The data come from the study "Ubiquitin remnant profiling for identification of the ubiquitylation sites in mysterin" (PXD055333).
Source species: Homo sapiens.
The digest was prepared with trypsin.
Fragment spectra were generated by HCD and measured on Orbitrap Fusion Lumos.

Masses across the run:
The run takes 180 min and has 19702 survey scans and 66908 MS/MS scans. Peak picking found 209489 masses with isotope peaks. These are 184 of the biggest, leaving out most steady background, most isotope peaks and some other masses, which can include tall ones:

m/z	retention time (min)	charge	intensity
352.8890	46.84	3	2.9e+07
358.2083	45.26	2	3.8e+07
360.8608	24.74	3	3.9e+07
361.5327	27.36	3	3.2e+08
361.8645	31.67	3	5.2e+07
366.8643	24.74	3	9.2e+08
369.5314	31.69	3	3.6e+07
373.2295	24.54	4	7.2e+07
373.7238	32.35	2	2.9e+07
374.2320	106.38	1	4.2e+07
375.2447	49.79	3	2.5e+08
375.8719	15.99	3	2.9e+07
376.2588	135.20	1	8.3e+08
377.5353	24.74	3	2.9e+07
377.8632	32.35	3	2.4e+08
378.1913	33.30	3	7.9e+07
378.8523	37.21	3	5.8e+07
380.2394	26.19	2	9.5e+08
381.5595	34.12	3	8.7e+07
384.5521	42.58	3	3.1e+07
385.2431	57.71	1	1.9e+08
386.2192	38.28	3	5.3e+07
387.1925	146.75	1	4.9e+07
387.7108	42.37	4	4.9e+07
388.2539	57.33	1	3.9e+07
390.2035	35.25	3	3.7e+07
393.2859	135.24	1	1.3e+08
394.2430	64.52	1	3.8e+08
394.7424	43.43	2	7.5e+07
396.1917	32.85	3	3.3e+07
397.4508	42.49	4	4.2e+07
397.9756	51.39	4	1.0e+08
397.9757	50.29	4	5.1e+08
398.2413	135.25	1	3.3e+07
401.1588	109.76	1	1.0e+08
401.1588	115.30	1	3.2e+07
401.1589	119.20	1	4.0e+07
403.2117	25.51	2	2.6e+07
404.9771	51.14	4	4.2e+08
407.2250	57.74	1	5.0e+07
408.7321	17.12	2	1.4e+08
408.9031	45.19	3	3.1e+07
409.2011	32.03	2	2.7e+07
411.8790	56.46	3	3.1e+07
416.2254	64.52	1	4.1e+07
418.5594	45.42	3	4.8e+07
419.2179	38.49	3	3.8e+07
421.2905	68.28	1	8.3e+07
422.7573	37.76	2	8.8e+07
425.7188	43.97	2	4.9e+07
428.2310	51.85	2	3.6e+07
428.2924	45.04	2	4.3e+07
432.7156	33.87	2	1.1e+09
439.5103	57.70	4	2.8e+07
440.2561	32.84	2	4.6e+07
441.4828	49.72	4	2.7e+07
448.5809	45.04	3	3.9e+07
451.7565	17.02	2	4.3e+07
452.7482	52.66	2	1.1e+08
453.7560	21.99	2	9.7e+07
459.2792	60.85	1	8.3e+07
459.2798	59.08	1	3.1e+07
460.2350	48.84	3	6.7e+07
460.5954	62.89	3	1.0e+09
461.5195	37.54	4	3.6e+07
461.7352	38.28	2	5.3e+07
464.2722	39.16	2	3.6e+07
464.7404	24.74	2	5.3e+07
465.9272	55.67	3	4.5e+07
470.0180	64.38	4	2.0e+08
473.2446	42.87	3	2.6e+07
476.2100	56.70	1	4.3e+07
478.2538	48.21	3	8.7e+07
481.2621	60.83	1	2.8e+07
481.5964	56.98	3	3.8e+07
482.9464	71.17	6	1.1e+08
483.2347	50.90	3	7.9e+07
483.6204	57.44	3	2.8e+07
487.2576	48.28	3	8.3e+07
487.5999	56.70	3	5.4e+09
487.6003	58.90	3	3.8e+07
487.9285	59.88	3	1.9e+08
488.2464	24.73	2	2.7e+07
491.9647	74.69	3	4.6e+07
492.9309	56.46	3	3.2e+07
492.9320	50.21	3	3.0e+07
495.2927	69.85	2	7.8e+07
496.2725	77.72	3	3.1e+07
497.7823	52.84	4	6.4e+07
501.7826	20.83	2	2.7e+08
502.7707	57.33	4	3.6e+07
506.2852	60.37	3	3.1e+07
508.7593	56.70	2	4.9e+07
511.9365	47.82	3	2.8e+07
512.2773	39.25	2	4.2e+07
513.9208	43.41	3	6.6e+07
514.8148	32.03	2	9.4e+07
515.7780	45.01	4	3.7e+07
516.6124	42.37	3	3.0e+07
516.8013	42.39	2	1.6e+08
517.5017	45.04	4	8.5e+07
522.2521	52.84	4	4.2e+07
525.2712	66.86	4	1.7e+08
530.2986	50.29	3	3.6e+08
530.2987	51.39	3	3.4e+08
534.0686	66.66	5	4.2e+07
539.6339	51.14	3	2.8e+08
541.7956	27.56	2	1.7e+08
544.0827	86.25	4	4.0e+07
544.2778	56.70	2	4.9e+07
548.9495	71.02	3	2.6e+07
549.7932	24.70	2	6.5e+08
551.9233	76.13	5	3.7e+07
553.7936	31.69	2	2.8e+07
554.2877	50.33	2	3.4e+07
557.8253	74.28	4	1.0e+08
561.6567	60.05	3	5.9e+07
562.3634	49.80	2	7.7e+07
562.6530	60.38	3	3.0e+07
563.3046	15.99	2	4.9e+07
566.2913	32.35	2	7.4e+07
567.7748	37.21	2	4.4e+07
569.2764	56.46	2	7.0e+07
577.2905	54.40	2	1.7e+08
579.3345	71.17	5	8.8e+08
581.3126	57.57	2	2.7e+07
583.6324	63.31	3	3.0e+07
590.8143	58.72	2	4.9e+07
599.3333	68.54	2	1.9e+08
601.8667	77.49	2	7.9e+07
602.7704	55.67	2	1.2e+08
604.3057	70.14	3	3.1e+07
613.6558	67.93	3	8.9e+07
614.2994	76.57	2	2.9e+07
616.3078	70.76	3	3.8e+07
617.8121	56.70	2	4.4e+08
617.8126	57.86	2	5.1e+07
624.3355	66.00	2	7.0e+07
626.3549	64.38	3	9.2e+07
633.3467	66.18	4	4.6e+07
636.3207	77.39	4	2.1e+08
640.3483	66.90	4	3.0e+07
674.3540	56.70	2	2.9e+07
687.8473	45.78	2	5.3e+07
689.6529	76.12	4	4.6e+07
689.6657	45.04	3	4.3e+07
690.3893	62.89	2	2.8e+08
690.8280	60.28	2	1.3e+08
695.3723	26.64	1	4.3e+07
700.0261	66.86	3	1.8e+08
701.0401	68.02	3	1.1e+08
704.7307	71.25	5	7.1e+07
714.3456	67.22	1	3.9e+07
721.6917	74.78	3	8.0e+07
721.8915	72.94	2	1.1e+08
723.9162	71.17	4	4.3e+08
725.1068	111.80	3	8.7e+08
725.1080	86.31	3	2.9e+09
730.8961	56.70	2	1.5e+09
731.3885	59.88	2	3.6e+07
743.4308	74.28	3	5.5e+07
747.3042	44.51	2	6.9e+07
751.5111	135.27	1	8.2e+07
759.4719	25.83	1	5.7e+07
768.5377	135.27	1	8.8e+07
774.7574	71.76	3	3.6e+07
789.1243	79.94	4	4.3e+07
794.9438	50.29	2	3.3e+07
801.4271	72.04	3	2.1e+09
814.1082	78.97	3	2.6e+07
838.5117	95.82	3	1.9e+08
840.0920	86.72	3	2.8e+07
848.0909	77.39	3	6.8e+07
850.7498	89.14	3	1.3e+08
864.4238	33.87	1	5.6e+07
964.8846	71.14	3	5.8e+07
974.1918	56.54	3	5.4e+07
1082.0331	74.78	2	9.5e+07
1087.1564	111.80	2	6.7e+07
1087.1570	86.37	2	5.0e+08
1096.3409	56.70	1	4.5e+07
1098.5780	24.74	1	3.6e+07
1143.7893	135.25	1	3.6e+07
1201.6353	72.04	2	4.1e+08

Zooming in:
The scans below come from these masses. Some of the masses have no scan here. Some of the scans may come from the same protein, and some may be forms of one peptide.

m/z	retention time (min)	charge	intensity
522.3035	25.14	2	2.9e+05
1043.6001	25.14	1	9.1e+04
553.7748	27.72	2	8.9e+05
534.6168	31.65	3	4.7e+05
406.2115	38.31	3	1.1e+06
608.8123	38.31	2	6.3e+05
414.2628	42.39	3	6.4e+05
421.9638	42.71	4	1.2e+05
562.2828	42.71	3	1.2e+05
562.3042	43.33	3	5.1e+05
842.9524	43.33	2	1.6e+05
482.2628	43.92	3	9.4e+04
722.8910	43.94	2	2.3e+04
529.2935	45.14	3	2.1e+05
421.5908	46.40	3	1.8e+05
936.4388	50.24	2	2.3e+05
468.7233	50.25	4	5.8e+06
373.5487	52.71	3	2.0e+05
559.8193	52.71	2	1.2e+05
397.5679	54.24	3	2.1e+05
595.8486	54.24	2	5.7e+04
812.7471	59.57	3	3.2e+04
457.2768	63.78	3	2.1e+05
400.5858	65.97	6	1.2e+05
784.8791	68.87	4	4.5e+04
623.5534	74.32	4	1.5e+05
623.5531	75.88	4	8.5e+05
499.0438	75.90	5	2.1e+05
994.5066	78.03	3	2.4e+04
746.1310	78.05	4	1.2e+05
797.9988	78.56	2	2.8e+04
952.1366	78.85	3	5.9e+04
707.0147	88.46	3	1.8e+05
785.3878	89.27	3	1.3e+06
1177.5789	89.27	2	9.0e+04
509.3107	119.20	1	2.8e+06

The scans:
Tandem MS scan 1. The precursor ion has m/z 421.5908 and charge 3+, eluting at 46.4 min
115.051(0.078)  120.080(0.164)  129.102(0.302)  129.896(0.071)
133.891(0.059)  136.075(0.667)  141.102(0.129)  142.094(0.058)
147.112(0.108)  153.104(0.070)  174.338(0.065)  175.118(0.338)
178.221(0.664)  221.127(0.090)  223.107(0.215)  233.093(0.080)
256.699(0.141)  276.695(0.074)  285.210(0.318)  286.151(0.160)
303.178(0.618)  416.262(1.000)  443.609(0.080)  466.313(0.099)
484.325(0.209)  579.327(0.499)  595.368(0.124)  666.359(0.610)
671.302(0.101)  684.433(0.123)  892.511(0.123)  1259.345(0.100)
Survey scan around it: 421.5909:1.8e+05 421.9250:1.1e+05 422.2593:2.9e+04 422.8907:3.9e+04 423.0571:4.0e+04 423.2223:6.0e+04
Proposed peptide: KK(+114.04)LLSYIQR
Confidence: 0.75
Other possibilities: K(+114.04)KLLSYIQR 0.20
From: Deoxynucleoside triphosphate triphosphohydrolase SAMHD1 (SAMHD1, Q9Y3Z3)
What each peak is, taking the likeliest candidate: y1 = 175.118, y2 = 303.178, y3 = 416.262, y4 = 579.327, y5 = 666.359, y7 = 892.511, b3 = 484.325, b5 = 684.433, y2-NH3 = 286.151, b3-H2O = 466.313, immonium Y = 136.075

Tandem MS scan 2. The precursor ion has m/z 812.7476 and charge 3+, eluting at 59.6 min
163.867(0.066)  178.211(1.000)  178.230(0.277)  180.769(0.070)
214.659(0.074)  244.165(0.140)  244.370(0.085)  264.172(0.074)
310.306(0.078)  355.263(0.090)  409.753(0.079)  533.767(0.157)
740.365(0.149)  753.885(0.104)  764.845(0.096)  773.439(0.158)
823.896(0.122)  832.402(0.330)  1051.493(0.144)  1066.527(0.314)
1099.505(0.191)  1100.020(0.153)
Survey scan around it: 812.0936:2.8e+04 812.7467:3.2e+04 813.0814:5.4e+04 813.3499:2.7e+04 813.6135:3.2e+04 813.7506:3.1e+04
Proposed peptide: GLGK(+114.04)GFVPSPTSQPGGHESLVDR
Confidence: 0.60
Other possibilities: none of these 0.40
From: Valine--tRNA ligase (VARS1, P26640), if the peptide is right
What each peak is: y10 = 1066.527, y10^2 = 533.767, y14^2 = 740.365, y16^2 = 832.402, b7 = 773.439, y16-NH3^2 = 823.896, b15-H2O^2 = 753.885

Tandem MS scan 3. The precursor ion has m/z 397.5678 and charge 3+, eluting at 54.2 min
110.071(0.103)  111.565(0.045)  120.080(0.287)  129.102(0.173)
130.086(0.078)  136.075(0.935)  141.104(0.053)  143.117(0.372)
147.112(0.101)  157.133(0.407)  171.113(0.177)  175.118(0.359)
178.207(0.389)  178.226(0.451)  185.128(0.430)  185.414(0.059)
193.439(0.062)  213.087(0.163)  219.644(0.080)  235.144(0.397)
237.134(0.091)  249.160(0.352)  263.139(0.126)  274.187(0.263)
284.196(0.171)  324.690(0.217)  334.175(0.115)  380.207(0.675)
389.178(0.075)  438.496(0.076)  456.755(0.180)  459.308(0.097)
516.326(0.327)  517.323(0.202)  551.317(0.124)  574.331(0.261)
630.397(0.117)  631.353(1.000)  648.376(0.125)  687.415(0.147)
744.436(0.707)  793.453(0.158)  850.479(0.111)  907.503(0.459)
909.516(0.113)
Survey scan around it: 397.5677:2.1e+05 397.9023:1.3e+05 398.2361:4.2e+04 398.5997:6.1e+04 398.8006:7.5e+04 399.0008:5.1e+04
Proposed peptide: LAVYIDK(+114.04)VR
Confidence: 0.99
Other possibilities: none found
From: Lamin-B1 (LMNB1, P20700)
What each peak is: y1 = 175.118, y2 = 274.187, y3 = 516.326, y4 = 631.353, y5 = 744.436, y6 = 907.503, b2 = 185.128, b3 = 284.196, a2 = 157.133, internal AV-CO = 143.117, internal AV = 171.113, internal VY-CO = 235.144, internal VY = 263.139, internal AVY = 334.175, immonium Y = 136.075

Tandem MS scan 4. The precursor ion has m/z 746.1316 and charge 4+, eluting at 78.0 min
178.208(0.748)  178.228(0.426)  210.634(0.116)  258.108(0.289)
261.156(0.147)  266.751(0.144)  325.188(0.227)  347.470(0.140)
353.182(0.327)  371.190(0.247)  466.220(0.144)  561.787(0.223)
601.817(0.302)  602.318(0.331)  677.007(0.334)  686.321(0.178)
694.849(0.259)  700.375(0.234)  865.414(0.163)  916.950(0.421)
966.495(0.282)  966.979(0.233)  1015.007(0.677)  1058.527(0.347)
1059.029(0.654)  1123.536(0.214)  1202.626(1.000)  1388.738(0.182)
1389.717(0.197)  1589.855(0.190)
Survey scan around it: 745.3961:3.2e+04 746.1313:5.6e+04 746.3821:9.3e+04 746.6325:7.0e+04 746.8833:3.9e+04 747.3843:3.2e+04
Proposed peptide: EQIVGPLESPVEDSLWPYK(+114.04)GRPENK
Confidence: 0.90
Other possibilities: none found
From: Deoxynucleoside triphosphate triphosphohydrolase SAMHD1 (SAMHD1, Q9Y3Z3)
What each peak is: y2 = 261.156, y6 = 700.375, y9 = 1202.626, y9^2 = 601.817, y10^2 = 694.849, y14^2 = 916.950, y15^2 = 966.495, y16^2 = 1015.007, y16^3 = 677.007, y17^2 = 1058.527, b2 = 258.108, b3 = 371.190, b3-H2O = 353.182, y9^2 isotope = 602.318, y17^2 isotope = 1059.029

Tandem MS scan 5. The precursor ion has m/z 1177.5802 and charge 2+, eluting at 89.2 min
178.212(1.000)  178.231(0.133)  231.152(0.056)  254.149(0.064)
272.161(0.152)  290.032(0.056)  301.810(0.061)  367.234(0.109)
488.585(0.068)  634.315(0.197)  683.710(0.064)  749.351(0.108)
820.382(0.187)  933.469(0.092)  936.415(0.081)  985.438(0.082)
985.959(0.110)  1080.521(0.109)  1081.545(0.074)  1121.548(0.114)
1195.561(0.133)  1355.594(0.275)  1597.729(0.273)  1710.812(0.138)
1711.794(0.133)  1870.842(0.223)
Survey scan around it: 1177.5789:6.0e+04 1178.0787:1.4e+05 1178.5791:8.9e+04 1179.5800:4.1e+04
Proposed peptide: GITLVC(+57.02)LK(+114.04)C(+57.02)DFLADSSGLDR
Confidence: 0.99
Other possibilities: none found
From: Zinc finger protein 280C (ZNF280C, Q8ND82)
What each peak is: y6 = 634.315, y7 = 749.351, y8 = 820.382, y9 = 933.469, y10 = 1080.521, y11 = 1195.561, y12 = 1355.594, y13 = 1597.729, y14 = 1710.812, y15 = 1870.842, b3 = 272.161, b3-H2O = 254.149, b4-H2O = 367.234

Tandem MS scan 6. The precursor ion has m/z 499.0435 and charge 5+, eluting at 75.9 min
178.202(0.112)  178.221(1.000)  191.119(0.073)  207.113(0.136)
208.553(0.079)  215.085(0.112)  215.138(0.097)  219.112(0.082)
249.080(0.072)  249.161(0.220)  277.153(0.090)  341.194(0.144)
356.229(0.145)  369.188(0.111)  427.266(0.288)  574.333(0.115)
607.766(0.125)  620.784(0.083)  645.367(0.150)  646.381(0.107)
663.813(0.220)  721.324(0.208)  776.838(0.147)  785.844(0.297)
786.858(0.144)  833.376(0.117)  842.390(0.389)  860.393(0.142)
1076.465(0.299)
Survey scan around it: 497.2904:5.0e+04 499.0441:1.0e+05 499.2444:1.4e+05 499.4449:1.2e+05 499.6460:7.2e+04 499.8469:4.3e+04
Proposed peptide: K(+114.04)LAFAYLEDLHSEFDEQHGK
Confidence: 0.99
Other possibilities: none found
From: Vesicle-trafficking protein SEC22b (SEC22B, O75396)
What each peak is: y3 = 341.194, y7 = 860.393, y9 = 1076.465, y11^2 = 663.813, y12^2 = 721.324, y13^2 = 785.844, y14^2 = 842.390, b2 = 356.229, b3 = 427.266, b4 = 574.333, b5 = 645.367, y13-H2O^2 = 776.838, y14-H2O^2 = 833.376, internal AF-CO = 191.119, internal AF = 219.112, internal YL-CO = 249.161, internal YL = 277.153

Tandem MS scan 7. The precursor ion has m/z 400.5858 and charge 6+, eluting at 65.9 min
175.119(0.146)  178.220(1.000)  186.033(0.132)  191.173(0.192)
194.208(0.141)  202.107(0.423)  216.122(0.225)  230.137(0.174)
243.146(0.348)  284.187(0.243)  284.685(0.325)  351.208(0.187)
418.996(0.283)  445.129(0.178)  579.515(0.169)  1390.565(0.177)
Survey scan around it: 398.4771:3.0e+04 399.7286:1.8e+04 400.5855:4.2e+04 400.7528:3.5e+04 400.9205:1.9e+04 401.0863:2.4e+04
Proposed peptide: no confident match

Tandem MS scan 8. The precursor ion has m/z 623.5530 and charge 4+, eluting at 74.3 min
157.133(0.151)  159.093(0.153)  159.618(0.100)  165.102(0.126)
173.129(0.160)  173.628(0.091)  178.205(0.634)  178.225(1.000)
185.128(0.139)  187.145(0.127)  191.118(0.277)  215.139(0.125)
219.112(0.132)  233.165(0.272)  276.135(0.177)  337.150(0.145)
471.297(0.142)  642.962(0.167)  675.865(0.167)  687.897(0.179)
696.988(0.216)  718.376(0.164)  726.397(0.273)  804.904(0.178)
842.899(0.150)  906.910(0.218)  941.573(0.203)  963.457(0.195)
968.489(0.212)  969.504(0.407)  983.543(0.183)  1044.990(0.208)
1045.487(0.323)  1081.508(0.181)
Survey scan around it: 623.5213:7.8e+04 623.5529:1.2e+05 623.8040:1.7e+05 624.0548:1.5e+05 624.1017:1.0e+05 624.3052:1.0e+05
Proposed peptide: LAFAYLEDLHSEFDEQHGK(+114.04)K
Confidence: 0.35
Other possibilities: LAFAYLEDLHSEFDEQHGKK(+114.04) 0.25; none of these 0.40
From: Vesicle-trafficking protein SEC22b (SEC22B, O75396), if the peptide is right
What each peak is, taking the likeliest candidate: y14^2 = 906.910, y15^2 = 963.457, y16^2 = 1044.990, y16^3 = 696.988, b2 = 185.128, a2 = 157.133, y16^2 isotope = 1045.487

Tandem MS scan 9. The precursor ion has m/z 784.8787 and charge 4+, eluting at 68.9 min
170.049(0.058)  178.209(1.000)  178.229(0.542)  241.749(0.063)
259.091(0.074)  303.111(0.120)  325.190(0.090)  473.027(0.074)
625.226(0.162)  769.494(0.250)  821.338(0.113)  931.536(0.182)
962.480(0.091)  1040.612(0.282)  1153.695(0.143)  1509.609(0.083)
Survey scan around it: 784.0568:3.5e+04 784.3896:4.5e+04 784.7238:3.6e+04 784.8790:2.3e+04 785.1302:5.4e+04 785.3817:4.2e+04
Proposed peptide: HQDDEPVNSQYFQTTSTNLSLSNK(+114.04)IR
Confidence: 0.60
Other possibilities: none of these 0.40
From: RPA-related protein RADX (RADX, Q6NSI4), if the peptide is right
What each peak is: y7 = 931.536, b5 = 625.226, b7 = 821.338

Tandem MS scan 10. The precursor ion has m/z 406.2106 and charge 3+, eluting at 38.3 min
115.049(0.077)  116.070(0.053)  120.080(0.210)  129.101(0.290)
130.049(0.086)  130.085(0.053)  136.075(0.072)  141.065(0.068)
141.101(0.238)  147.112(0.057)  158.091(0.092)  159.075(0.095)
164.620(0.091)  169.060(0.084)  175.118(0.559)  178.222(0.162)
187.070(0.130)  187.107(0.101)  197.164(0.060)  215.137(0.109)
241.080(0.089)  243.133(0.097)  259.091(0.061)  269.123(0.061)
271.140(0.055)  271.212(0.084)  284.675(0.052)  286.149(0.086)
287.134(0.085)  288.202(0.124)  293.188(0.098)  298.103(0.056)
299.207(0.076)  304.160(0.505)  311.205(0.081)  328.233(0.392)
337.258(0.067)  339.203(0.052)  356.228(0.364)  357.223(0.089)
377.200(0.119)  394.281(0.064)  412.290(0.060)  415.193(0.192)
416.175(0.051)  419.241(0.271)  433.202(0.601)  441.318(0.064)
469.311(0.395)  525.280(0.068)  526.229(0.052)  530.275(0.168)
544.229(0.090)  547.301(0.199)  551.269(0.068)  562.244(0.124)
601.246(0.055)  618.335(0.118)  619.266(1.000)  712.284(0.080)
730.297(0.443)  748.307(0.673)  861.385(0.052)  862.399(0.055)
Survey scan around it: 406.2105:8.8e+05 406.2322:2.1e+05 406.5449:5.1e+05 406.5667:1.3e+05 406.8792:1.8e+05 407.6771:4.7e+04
Proposed peptide: K(+114.04)LLEGEEER
Confidence: 0.99
Other possibilities: none found
From: Lamin-B1 (LMNB1, P20700) (or a close relative)
What each peak is: y1 = 175.118, y2 = 304.160, y3 = 433.202, y4 = 562.244, y5 = 619.266, y6 = 748.307, y7 = 861.385, b2 = 356.228, b3 = 469.311, y1-NH3 = 158.091, y2-H2O = 286.149, y2-NH3 = 287.134, y3-H2O = 415.193, y3-NH3 = 416.175, y4-H2O = 544.229, y6-H2O = 730.297, b2-NH3 = 339.203, a2 = 328.233, a3 = 441.318, internal EG-CO = 159.075, internal EG-H2O = 169.060, internal EG = 187.070, internal LE-CO = 215.137, internal EE-H2O = 241.080, internal LE = 243.133, internal EE = 259.091

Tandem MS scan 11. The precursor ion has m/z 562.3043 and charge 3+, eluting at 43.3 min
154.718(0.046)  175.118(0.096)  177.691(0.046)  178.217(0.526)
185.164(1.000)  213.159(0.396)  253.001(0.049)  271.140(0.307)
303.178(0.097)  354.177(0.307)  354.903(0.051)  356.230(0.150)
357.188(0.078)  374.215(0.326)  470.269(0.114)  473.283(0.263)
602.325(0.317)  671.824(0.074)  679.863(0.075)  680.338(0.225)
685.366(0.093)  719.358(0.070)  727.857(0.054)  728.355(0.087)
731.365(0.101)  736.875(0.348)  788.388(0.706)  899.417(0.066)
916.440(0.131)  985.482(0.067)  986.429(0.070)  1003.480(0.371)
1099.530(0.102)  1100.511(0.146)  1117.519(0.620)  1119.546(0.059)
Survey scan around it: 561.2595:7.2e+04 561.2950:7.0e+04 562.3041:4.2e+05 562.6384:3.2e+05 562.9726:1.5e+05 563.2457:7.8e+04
Proposed peptide: VILK(+114.04)NSQGEEVAQR
Confidence: 0.99
Other possibilities: none found
From: Lamin-B1 (LMNB1, P20700)
What each peak is: y1 = 175.118, y2 = 303.178, y3 = 374.215, y4 = 473.283, y5 = 602.325, y6 = 731.365, y7 = 788.388, y8 = 916.440, y9 = 1003.480, y10 = 1117.519, y11^2 = 680.338, y12^2 = 736.875, b2 = 213.159, y3-NH3 = 357.188, y8-NH3 = 899.417, y11-NH3^2 = 671.824, y12-NH3^2 = 728.355, a2 = 185.164, internal LK(+114.04) = 356.230, internal LK(+114.04)N = 470.269

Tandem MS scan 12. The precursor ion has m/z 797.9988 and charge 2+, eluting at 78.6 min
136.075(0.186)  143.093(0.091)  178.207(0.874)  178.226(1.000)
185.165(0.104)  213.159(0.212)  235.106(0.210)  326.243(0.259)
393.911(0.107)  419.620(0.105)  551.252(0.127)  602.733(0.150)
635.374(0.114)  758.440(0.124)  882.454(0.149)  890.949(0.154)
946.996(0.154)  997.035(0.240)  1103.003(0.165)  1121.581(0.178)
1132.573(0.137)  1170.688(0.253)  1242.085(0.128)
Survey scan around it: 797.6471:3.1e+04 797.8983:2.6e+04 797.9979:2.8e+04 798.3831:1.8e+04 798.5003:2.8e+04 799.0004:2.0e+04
Proposed peptide: VLLVGLK(+114.04)GLGAEIAK
Confidence: 0.90
Other possibilities: none found
From: SUMO-activating enzyme subunit 1 (SAE1, Q9UBE0)
What each peak is: y8 = 758.440, y11 = 1170.688, y12^2 = 635.374, b2 = 213.159, b3 = 326.243, a2 = 185.165

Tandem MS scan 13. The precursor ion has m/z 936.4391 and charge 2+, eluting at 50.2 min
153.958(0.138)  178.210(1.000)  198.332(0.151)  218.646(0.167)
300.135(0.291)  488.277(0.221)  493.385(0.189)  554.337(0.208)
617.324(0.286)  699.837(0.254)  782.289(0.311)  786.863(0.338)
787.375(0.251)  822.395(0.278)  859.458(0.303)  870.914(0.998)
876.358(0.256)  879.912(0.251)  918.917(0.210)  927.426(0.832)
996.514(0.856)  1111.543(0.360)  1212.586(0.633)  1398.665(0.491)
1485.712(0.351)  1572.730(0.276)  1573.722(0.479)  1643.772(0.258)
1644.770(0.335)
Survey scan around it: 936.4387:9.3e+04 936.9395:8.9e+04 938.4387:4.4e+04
Proposed peptide: MPASSWTDHK(+114.04)EALER
Confidence: 0.99
Other possibilities: none found
From: Cortexin-1 (CTXN1, P60606)
What each peak is: y4 = 488.277, y5 = 617.324, y6 = 859.458, y7 = 996.514, y8 = 1111.543, y9 = 1212.586, y10 = 1398.665, y10^2 = 699.837, y11 = 1485.712, y12 = 1572.730, y12^2 = 786.863, y13 = 1643.772, y13^2 = 822.395, y14^2 = 870.914, b3 = 300.135, b8 = 876.358, precursor-H2O^2 = 927.426, y12 isotope = 1573.722, y13 isotope = 1644.770

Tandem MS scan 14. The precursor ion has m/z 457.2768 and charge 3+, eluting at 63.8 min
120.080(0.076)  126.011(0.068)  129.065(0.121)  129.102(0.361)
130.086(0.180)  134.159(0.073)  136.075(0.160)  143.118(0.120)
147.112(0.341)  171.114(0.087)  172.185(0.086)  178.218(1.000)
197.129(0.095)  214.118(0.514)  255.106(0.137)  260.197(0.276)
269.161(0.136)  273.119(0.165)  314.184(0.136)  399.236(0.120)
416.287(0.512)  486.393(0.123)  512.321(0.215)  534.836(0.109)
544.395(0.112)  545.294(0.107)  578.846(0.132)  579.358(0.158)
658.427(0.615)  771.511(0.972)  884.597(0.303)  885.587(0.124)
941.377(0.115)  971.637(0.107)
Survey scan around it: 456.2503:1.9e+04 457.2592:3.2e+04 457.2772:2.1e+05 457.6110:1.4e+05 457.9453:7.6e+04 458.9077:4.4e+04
Proposed peptide: GGVAGGSILK(+114.04)GVLK
Confidence: 0.99
Other possibilities: none found
From: Eukaryotic translation initiation factor 2 subunit 3 (EIF2S3, P41091) (or a close relative)
What each peak is: y1 = 147.112, y2 = 260.197, y4 = 416.287, y5 = 658.427, y6 = 771.511, y7 = 884.597, y8 = 971.637, y11^2 = 578.846, b3 = 214.118, y1-H2O = 129.102, y1-NH3 = 130.086, internal AG = 129.065, internal VA-CO = 143.118, internal VA = 171.114, internal AGGS = 273.119, internal K(+114.04)GV = 399.236, internal LK(+114.04)GV = 512.321

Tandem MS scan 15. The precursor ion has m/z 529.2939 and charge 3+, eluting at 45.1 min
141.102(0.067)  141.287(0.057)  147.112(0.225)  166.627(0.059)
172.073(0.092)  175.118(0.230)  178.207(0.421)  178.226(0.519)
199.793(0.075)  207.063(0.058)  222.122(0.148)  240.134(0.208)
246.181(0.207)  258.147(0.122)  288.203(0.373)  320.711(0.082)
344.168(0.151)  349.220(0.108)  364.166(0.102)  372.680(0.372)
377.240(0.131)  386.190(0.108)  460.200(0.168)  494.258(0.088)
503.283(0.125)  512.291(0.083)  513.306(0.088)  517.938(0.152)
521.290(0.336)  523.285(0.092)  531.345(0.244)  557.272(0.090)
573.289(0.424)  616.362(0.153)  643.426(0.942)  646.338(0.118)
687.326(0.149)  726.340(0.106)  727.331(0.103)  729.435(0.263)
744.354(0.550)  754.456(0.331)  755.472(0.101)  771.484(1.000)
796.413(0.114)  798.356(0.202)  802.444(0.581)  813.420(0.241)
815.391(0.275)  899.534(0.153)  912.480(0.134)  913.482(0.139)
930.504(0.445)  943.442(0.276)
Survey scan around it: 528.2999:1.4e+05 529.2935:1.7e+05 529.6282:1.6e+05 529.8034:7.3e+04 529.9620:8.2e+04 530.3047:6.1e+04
Proposed peptide: KESDLNGAQIK(+114.04)LR
Confidence: 0.99
Other possibilities: none found
From: Lamin-B1 (LMNB1, P20700)
What each peak is: y1 = 175.118, y2 = 288.203, y4 = 643.426, y5 = 771.484, y7 = 899.534, b2 = 258.147, b4 = 460.200, b5 = 573.289, b6 = 687.326, b6^2 = 344.168, b7 = 744.354, b7^2 = 372.680, b8 = 815.391, b9 = 943.442, y3-NH3 = 513.306, y5-NH3 = 754.456, b2-H2O = 240.134, b7-H2O = 726.340, b7-NH3 = 727.331, b7-NH3^2 = 364.166, b8-NH3 = 798.356, precursor-H2O^3 = 523.285, internal NG = 172.073

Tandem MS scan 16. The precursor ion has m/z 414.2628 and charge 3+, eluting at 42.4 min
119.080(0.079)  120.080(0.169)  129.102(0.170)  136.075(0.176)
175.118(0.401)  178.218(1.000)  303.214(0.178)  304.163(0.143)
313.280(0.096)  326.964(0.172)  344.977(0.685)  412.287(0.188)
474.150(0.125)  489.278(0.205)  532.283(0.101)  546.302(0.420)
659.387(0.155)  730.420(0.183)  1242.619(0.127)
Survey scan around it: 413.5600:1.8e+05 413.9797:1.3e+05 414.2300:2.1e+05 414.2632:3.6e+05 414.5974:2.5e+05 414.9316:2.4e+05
Proposed peptide: KAVLVALK(+114.04)ER
Confidence: 0.99
Other possibilities: none found
From: Valine--tRNA ligase (VARS1, P26640)
What each peak is: y1 = 175.118, y2 = 304.163, y3 = 546.302, y4 = 659.387, y5 = 730.420, b4 = 412.287

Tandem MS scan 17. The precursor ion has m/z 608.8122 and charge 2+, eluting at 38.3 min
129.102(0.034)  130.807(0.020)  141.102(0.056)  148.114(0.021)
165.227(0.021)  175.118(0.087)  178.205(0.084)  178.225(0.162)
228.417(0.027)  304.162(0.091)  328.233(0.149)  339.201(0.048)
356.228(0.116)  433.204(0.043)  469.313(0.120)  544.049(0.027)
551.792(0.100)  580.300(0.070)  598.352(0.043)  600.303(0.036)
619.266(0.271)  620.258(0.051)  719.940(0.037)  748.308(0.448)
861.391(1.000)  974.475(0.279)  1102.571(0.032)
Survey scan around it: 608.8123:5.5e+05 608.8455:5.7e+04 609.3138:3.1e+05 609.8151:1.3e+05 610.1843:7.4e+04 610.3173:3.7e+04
The same neutral mass as scan 10, at another charge and at about the same time. Shared peaks include scan 10's b2, b3, y1, y2, y3, y5, y6 and y7.
Proposed peptide: K(+114.04)LLEGEEER
Confidence: 0.99
Other possibilities: none found
From: Lamin-B1 (LMNB1, P20700) (or a close relative)
What each peak is: y1 = 175.118, y2 = 304.162, y3 = 433.204, y5 = 619.266, y6 = 748.308, y7 = 861.391, y8 = 974.475, b2 = 356.228, b3 = 469.313, b4 = 598.352, b2-NH3 = 339.201, a2 = 328.233

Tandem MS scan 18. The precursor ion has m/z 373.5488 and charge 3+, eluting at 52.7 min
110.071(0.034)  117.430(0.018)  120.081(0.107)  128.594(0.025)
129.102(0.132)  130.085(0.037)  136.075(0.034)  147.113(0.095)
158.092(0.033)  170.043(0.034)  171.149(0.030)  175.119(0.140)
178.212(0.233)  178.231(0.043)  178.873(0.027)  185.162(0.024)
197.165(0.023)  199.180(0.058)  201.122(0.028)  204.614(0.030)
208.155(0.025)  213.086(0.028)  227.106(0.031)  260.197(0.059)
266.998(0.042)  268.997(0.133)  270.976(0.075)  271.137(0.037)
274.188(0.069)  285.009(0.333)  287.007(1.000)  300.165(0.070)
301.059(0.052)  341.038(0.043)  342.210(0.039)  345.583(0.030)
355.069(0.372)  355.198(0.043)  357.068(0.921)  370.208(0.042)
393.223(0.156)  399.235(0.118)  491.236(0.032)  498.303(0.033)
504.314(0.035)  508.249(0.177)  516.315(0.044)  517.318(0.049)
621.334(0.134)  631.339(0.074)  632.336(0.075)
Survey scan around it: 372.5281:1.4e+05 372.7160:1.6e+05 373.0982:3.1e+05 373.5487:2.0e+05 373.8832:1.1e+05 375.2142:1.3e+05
Proposed peptide: GK(+114.04)VVIDAFR
Confidence: 0.99
Other possibilities: none found
From: 26S proteasome non-ATPase regulatory subunit 14 (PSMD14, O00487)
What each peak is: y1 = 175.119, y3 = 393.223, y4 = 508.249, y5 = 621.334, b2 = 300.165, b3 = 399.235, b4 = 498.303, y1-NH3 = 158.092, b6-NH3^2 = 355.198, immonium F = 120.081

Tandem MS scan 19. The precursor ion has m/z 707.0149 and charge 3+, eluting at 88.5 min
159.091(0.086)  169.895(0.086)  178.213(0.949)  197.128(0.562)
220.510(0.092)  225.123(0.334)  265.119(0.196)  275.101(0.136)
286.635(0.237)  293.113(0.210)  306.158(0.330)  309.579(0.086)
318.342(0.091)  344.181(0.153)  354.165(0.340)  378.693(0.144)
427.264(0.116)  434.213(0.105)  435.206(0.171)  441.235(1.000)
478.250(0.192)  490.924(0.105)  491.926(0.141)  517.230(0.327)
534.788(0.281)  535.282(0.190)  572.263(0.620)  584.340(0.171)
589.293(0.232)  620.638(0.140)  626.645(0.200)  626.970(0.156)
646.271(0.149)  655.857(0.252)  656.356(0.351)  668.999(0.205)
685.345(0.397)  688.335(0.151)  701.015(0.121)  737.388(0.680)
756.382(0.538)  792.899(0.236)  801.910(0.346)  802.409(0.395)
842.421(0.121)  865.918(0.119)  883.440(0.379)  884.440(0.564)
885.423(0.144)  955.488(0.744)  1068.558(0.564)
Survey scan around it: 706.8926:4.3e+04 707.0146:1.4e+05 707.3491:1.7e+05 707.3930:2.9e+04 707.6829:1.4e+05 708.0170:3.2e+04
Proposed peptide: (-17.03)-QIEYEYK(+114.04)LAQALHEMR
Confidence: 0.99
Other possibilities: none found
From: Lamin-B1 (LMNB1, P20700)
What each peak is: y2 = 306.158, y3 = 435.206, y4 = 572.263, y4^2 = 286.635, y5 = 685.345, y6 = 756.382, y6^2 = 378.693, y7 = 884.440, y8 = 955.488, y8^2 = 478.250, y9 = 1068.558, y9^2 = 534.788, y10^2 = 655.857, y11^2 = 737.388, y12^2 = 801.910, y13^2 = 883.440, y13^3 = 589.293, b2 = 225.123, b3 = 354.165, b4 = 517.230, b5 = 646.271, y7-NH3^2 = 434.213, y12-H2O^2 = 792.899, a2 = 197.128, precursor-H2O^3 = 701.015, internal EY-CO = 265.119, internal EY-H2O = 275.101, internal EY = 293.113, internal K(+114.04)LA = 427.264, y10^2 isotope = 656.356, y12^2 isotope = 802.409

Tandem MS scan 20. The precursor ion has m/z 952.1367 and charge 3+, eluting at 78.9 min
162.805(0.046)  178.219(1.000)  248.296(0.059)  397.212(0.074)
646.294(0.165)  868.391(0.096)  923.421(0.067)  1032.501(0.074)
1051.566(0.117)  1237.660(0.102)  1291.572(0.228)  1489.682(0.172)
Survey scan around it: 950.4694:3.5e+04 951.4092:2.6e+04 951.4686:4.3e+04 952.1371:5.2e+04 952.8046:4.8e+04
Proposed peptide: VK(+114.04)QQANEAFAC(+57.02)QQWTQAIQLYSK
Confidence: 0.60
Other possibilities: none of these 0.40
From: WD and tetratricopeptide repeats protein 1 (WDTC1, Q8N5D0), if the peptide is right
What each peak is: y3 = 397.212, y9 = 1051.566, y10 = 1237.660, b12 = 1489.682

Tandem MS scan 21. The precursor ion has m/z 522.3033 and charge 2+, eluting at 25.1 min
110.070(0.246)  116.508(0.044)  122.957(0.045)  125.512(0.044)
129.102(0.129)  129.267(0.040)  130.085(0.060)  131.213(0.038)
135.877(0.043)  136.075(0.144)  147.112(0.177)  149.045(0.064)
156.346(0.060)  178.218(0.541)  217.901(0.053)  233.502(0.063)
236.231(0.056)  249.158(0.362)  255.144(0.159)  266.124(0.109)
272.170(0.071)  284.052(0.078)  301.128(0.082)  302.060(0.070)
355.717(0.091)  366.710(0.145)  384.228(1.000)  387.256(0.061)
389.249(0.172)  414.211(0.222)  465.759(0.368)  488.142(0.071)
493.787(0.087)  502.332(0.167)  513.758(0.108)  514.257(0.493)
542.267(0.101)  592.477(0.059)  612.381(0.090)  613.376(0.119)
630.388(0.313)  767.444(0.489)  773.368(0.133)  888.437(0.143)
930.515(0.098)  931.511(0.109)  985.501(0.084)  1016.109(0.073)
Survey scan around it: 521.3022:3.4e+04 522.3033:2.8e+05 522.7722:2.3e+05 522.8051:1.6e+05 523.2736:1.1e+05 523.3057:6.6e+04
Proposed peptide: IYHQLK(+114.04)K
Confidence: 0.99
Other possibilities: none found
From: Valine--tRNA ligase (VARS1, P26640)
What each peak is: y1 = 147.112, y2 = 389.249, y3 = 502.332, y4 = 630.388, y5 = 767.444, y5^2 = 384.228, y6 = 930.515, y6^2 = 465.759, b3 = 414.211, b4 = 542.267, y1-H2O = 129.102, y1-NH3 = 130.085, y4-H2O = 612.381, a2 = 249.158, internal HQ = 266.124, internal YH = 301.128, immonium H = 110.070, immonium Y = 136.075, y6 isotope = 931.511

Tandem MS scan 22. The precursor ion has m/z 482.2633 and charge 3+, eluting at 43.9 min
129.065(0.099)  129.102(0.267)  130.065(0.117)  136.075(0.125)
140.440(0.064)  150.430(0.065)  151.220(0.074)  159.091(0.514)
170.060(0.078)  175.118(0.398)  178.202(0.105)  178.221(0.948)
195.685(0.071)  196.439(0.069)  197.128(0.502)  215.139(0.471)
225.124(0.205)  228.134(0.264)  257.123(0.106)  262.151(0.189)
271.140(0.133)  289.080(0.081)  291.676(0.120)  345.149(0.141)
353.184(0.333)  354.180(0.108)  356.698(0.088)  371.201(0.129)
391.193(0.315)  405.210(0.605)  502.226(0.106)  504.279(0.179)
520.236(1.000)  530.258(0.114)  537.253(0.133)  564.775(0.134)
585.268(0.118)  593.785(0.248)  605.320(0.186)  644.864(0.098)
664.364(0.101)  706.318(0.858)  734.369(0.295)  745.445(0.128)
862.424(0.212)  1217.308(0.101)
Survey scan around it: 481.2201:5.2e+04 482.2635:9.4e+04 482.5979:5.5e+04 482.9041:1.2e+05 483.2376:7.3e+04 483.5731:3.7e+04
Proposed peptide: VQIK(+114.04)QETIESR
Confidence: 0.99
Other possibilities: none found
From: Heat shock factor protein 2 (HSF2, Q03933)
What each peak is: y1 = 175.118, y2 = 262.151, y3 = 391.193, y4 = 504.279, y5 = 605.320, y6 = 734.369, y7 = 862.424, b2 = 228.134

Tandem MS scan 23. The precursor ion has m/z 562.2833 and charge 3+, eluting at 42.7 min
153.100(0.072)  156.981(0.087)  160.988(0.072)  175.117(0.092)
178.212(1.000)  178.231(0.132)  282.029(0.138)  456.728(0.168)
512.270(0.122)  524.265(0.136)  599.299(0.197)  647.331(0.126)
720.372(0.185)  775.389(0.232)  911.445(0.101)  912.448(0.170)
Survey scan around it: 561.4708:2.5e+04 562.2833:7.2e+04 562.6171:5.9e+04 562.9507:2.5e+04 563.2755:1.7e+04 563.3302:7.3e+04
Proposed peptide: GSTK(+114.04)WVHQAC(+57.02)LQR
Confidence: 0.99
Other possibilities: none found
From: E3 ubiquitin-protein ligase MARCHF5 (MARCHF5, Q9NX47)
What each peak is: y1 = 175.117, y5 = 647.331, y6 = 775.389, y7 = 912.448, y7^2 = 456.728, y9^2 = 599.299, y10^2 = 720.372

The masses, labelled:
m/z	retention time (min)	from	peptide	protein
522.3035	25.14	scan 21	IYHQLK(+114.04)K	VARS1
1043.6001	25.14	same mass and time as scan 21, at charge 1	IYHQLK(+114.04)K	VARS1
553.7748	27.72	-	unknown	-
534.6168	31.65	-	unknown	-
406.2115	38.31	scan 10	K(+114.04)LLEGEEER	LMNB1 (or a close relative)
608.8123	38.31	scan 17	K(+114.04)LLEGEEER	LMNB1 (or a close relative)
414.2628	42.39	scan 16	KAVLVALK(+114.04)ER	VARS1
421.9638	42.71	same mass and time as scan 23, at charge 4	GSTK(+114.04)WVHQAC(+57.02)LQR	MARCHF5
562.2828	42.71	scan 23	GSTK(+114.04)WVHQAC(+57.02)LQR	MARCHF5
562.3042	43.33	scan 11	VILK(+114.04)NSQGEEVAQR	LMNB1
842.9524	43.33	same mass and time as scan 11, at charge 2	VILK(+114.04)NSQGEEVAQR	LMNB1
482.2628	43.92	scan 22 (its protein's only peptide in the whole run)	VQIK(+114.04)QETIESR	HSF2 (rests on one peptide)
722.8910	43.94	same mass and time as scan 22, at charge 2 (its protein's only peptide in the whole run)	VQIK(+114.04)QETIESR	HSF2 (rests on one peptide)
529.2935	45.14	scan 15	KESDLNGAQIK(+114.04)LR	LMNB1
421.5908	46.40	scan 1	KK(+114.04)LLSYIQR (site uncertain)	SAMHD1
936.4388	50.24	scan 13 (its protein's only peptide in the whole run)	MPASSWTDHK(+114.04)EALER	CTXN1 (rests on one peptide)
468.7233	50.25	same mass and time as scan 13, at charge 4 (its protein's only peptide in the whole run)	MPASSWTDHK(+114.04)EALER	CTXN1 (rests on one peptide)
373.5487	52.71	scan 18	GK(+114.04)VVIDAFR	PSMD14
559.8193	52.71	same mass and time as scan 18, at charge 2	GK(+114.04)VVIDAFR	PSMD14
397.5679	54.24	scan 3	LAVYIDK(+114.04)VR	LMNB1
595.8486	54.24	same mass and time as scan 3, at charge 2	LAVYIDK(+114.04)VR	LMNB1
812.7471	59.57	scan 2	GLGK(+114.04)GFVPSPTSQPGGHESLVDR (uncertain)	VARS1, if the peptide is right
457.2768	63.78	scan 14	GGVAGGSILK(+114.04)GVLK	EIF2S3 (or a close relative)
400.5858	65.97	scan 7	unknown	-
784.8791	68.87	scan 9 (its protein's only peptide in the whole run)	HQDDEPVNSQYFQTTSTNLSLSNK(+114.04)IR (uncertain)	RADX, if the peptide is right (rests on one peptide)
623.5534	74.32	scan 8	LAFAYLEDLHSEFDEQHGK(+114.04)K (only a guess)	SEC22B, if the peptide is right
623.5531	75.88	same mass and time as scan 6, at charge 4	K(+114.04)LAFAYLEDLHSEFDEQHGK	SEC22B
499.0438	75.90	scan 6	K(+114.04)LAFAYLEDLHSEFDEQHGK	SEC22B
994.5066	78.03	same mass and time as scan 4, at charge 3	EQIVGPLESPVEDSLWPYK(+114.04)GRPENK	SAMHD1
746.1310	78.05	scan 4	EQIVGPLESPVEDSLWPYK(+114.04)GRPENK	SAMHD1
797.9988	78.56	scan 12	VLLVGLK(+114.04)GLGAEIAK	SAE1
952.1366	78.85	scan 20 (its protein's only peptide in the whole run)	VK(+114.04)QQANEAFAC(+57.02)QQWTQAIQLYSK (uncertain)	WDTC1, if the peptide is right (rests on one peptide)
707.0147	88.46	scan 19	(-17.03)-QIEYEYK(+114.04)LAQALHEMR	LMNB1
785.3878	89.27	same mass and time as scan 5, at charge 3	GITLVC(+57.02)LK(+114.04)C(+57.02)DFLADSSGLDR	ZNF280C
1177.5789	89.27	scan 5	GITLVC(+57.02)LK(+114.04)C(+57.02)DFLADSSGLDR	ZNF280C
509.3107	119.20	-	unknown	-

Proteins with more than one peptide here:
- Scans 1 and 4: 2 peptides of Deoxynucleoside triphosphate triphosphohydrolase SAMHD1 (SAMHD1, Q9Y3Z3). These scans cover residues 98-106 and 270-294 of its 626 residues.
- Scans 3, 10, 11, 15, 17 and 19: 5 peptides of Lamin-B1 (LMNB1, P20700). These scans cover residues 43-51, 124-136, 235-250, 379-387 and 529-542 of its 586 residues. 1 of the peptides could also come from a close relative.
- Scans 16 and 21: 2 peptides of Valine--tRNA ligase (VARS1, P26640). These scans cover residues 427-433 and 638-647 of its 1264 residues. Scan 2 may belong here too.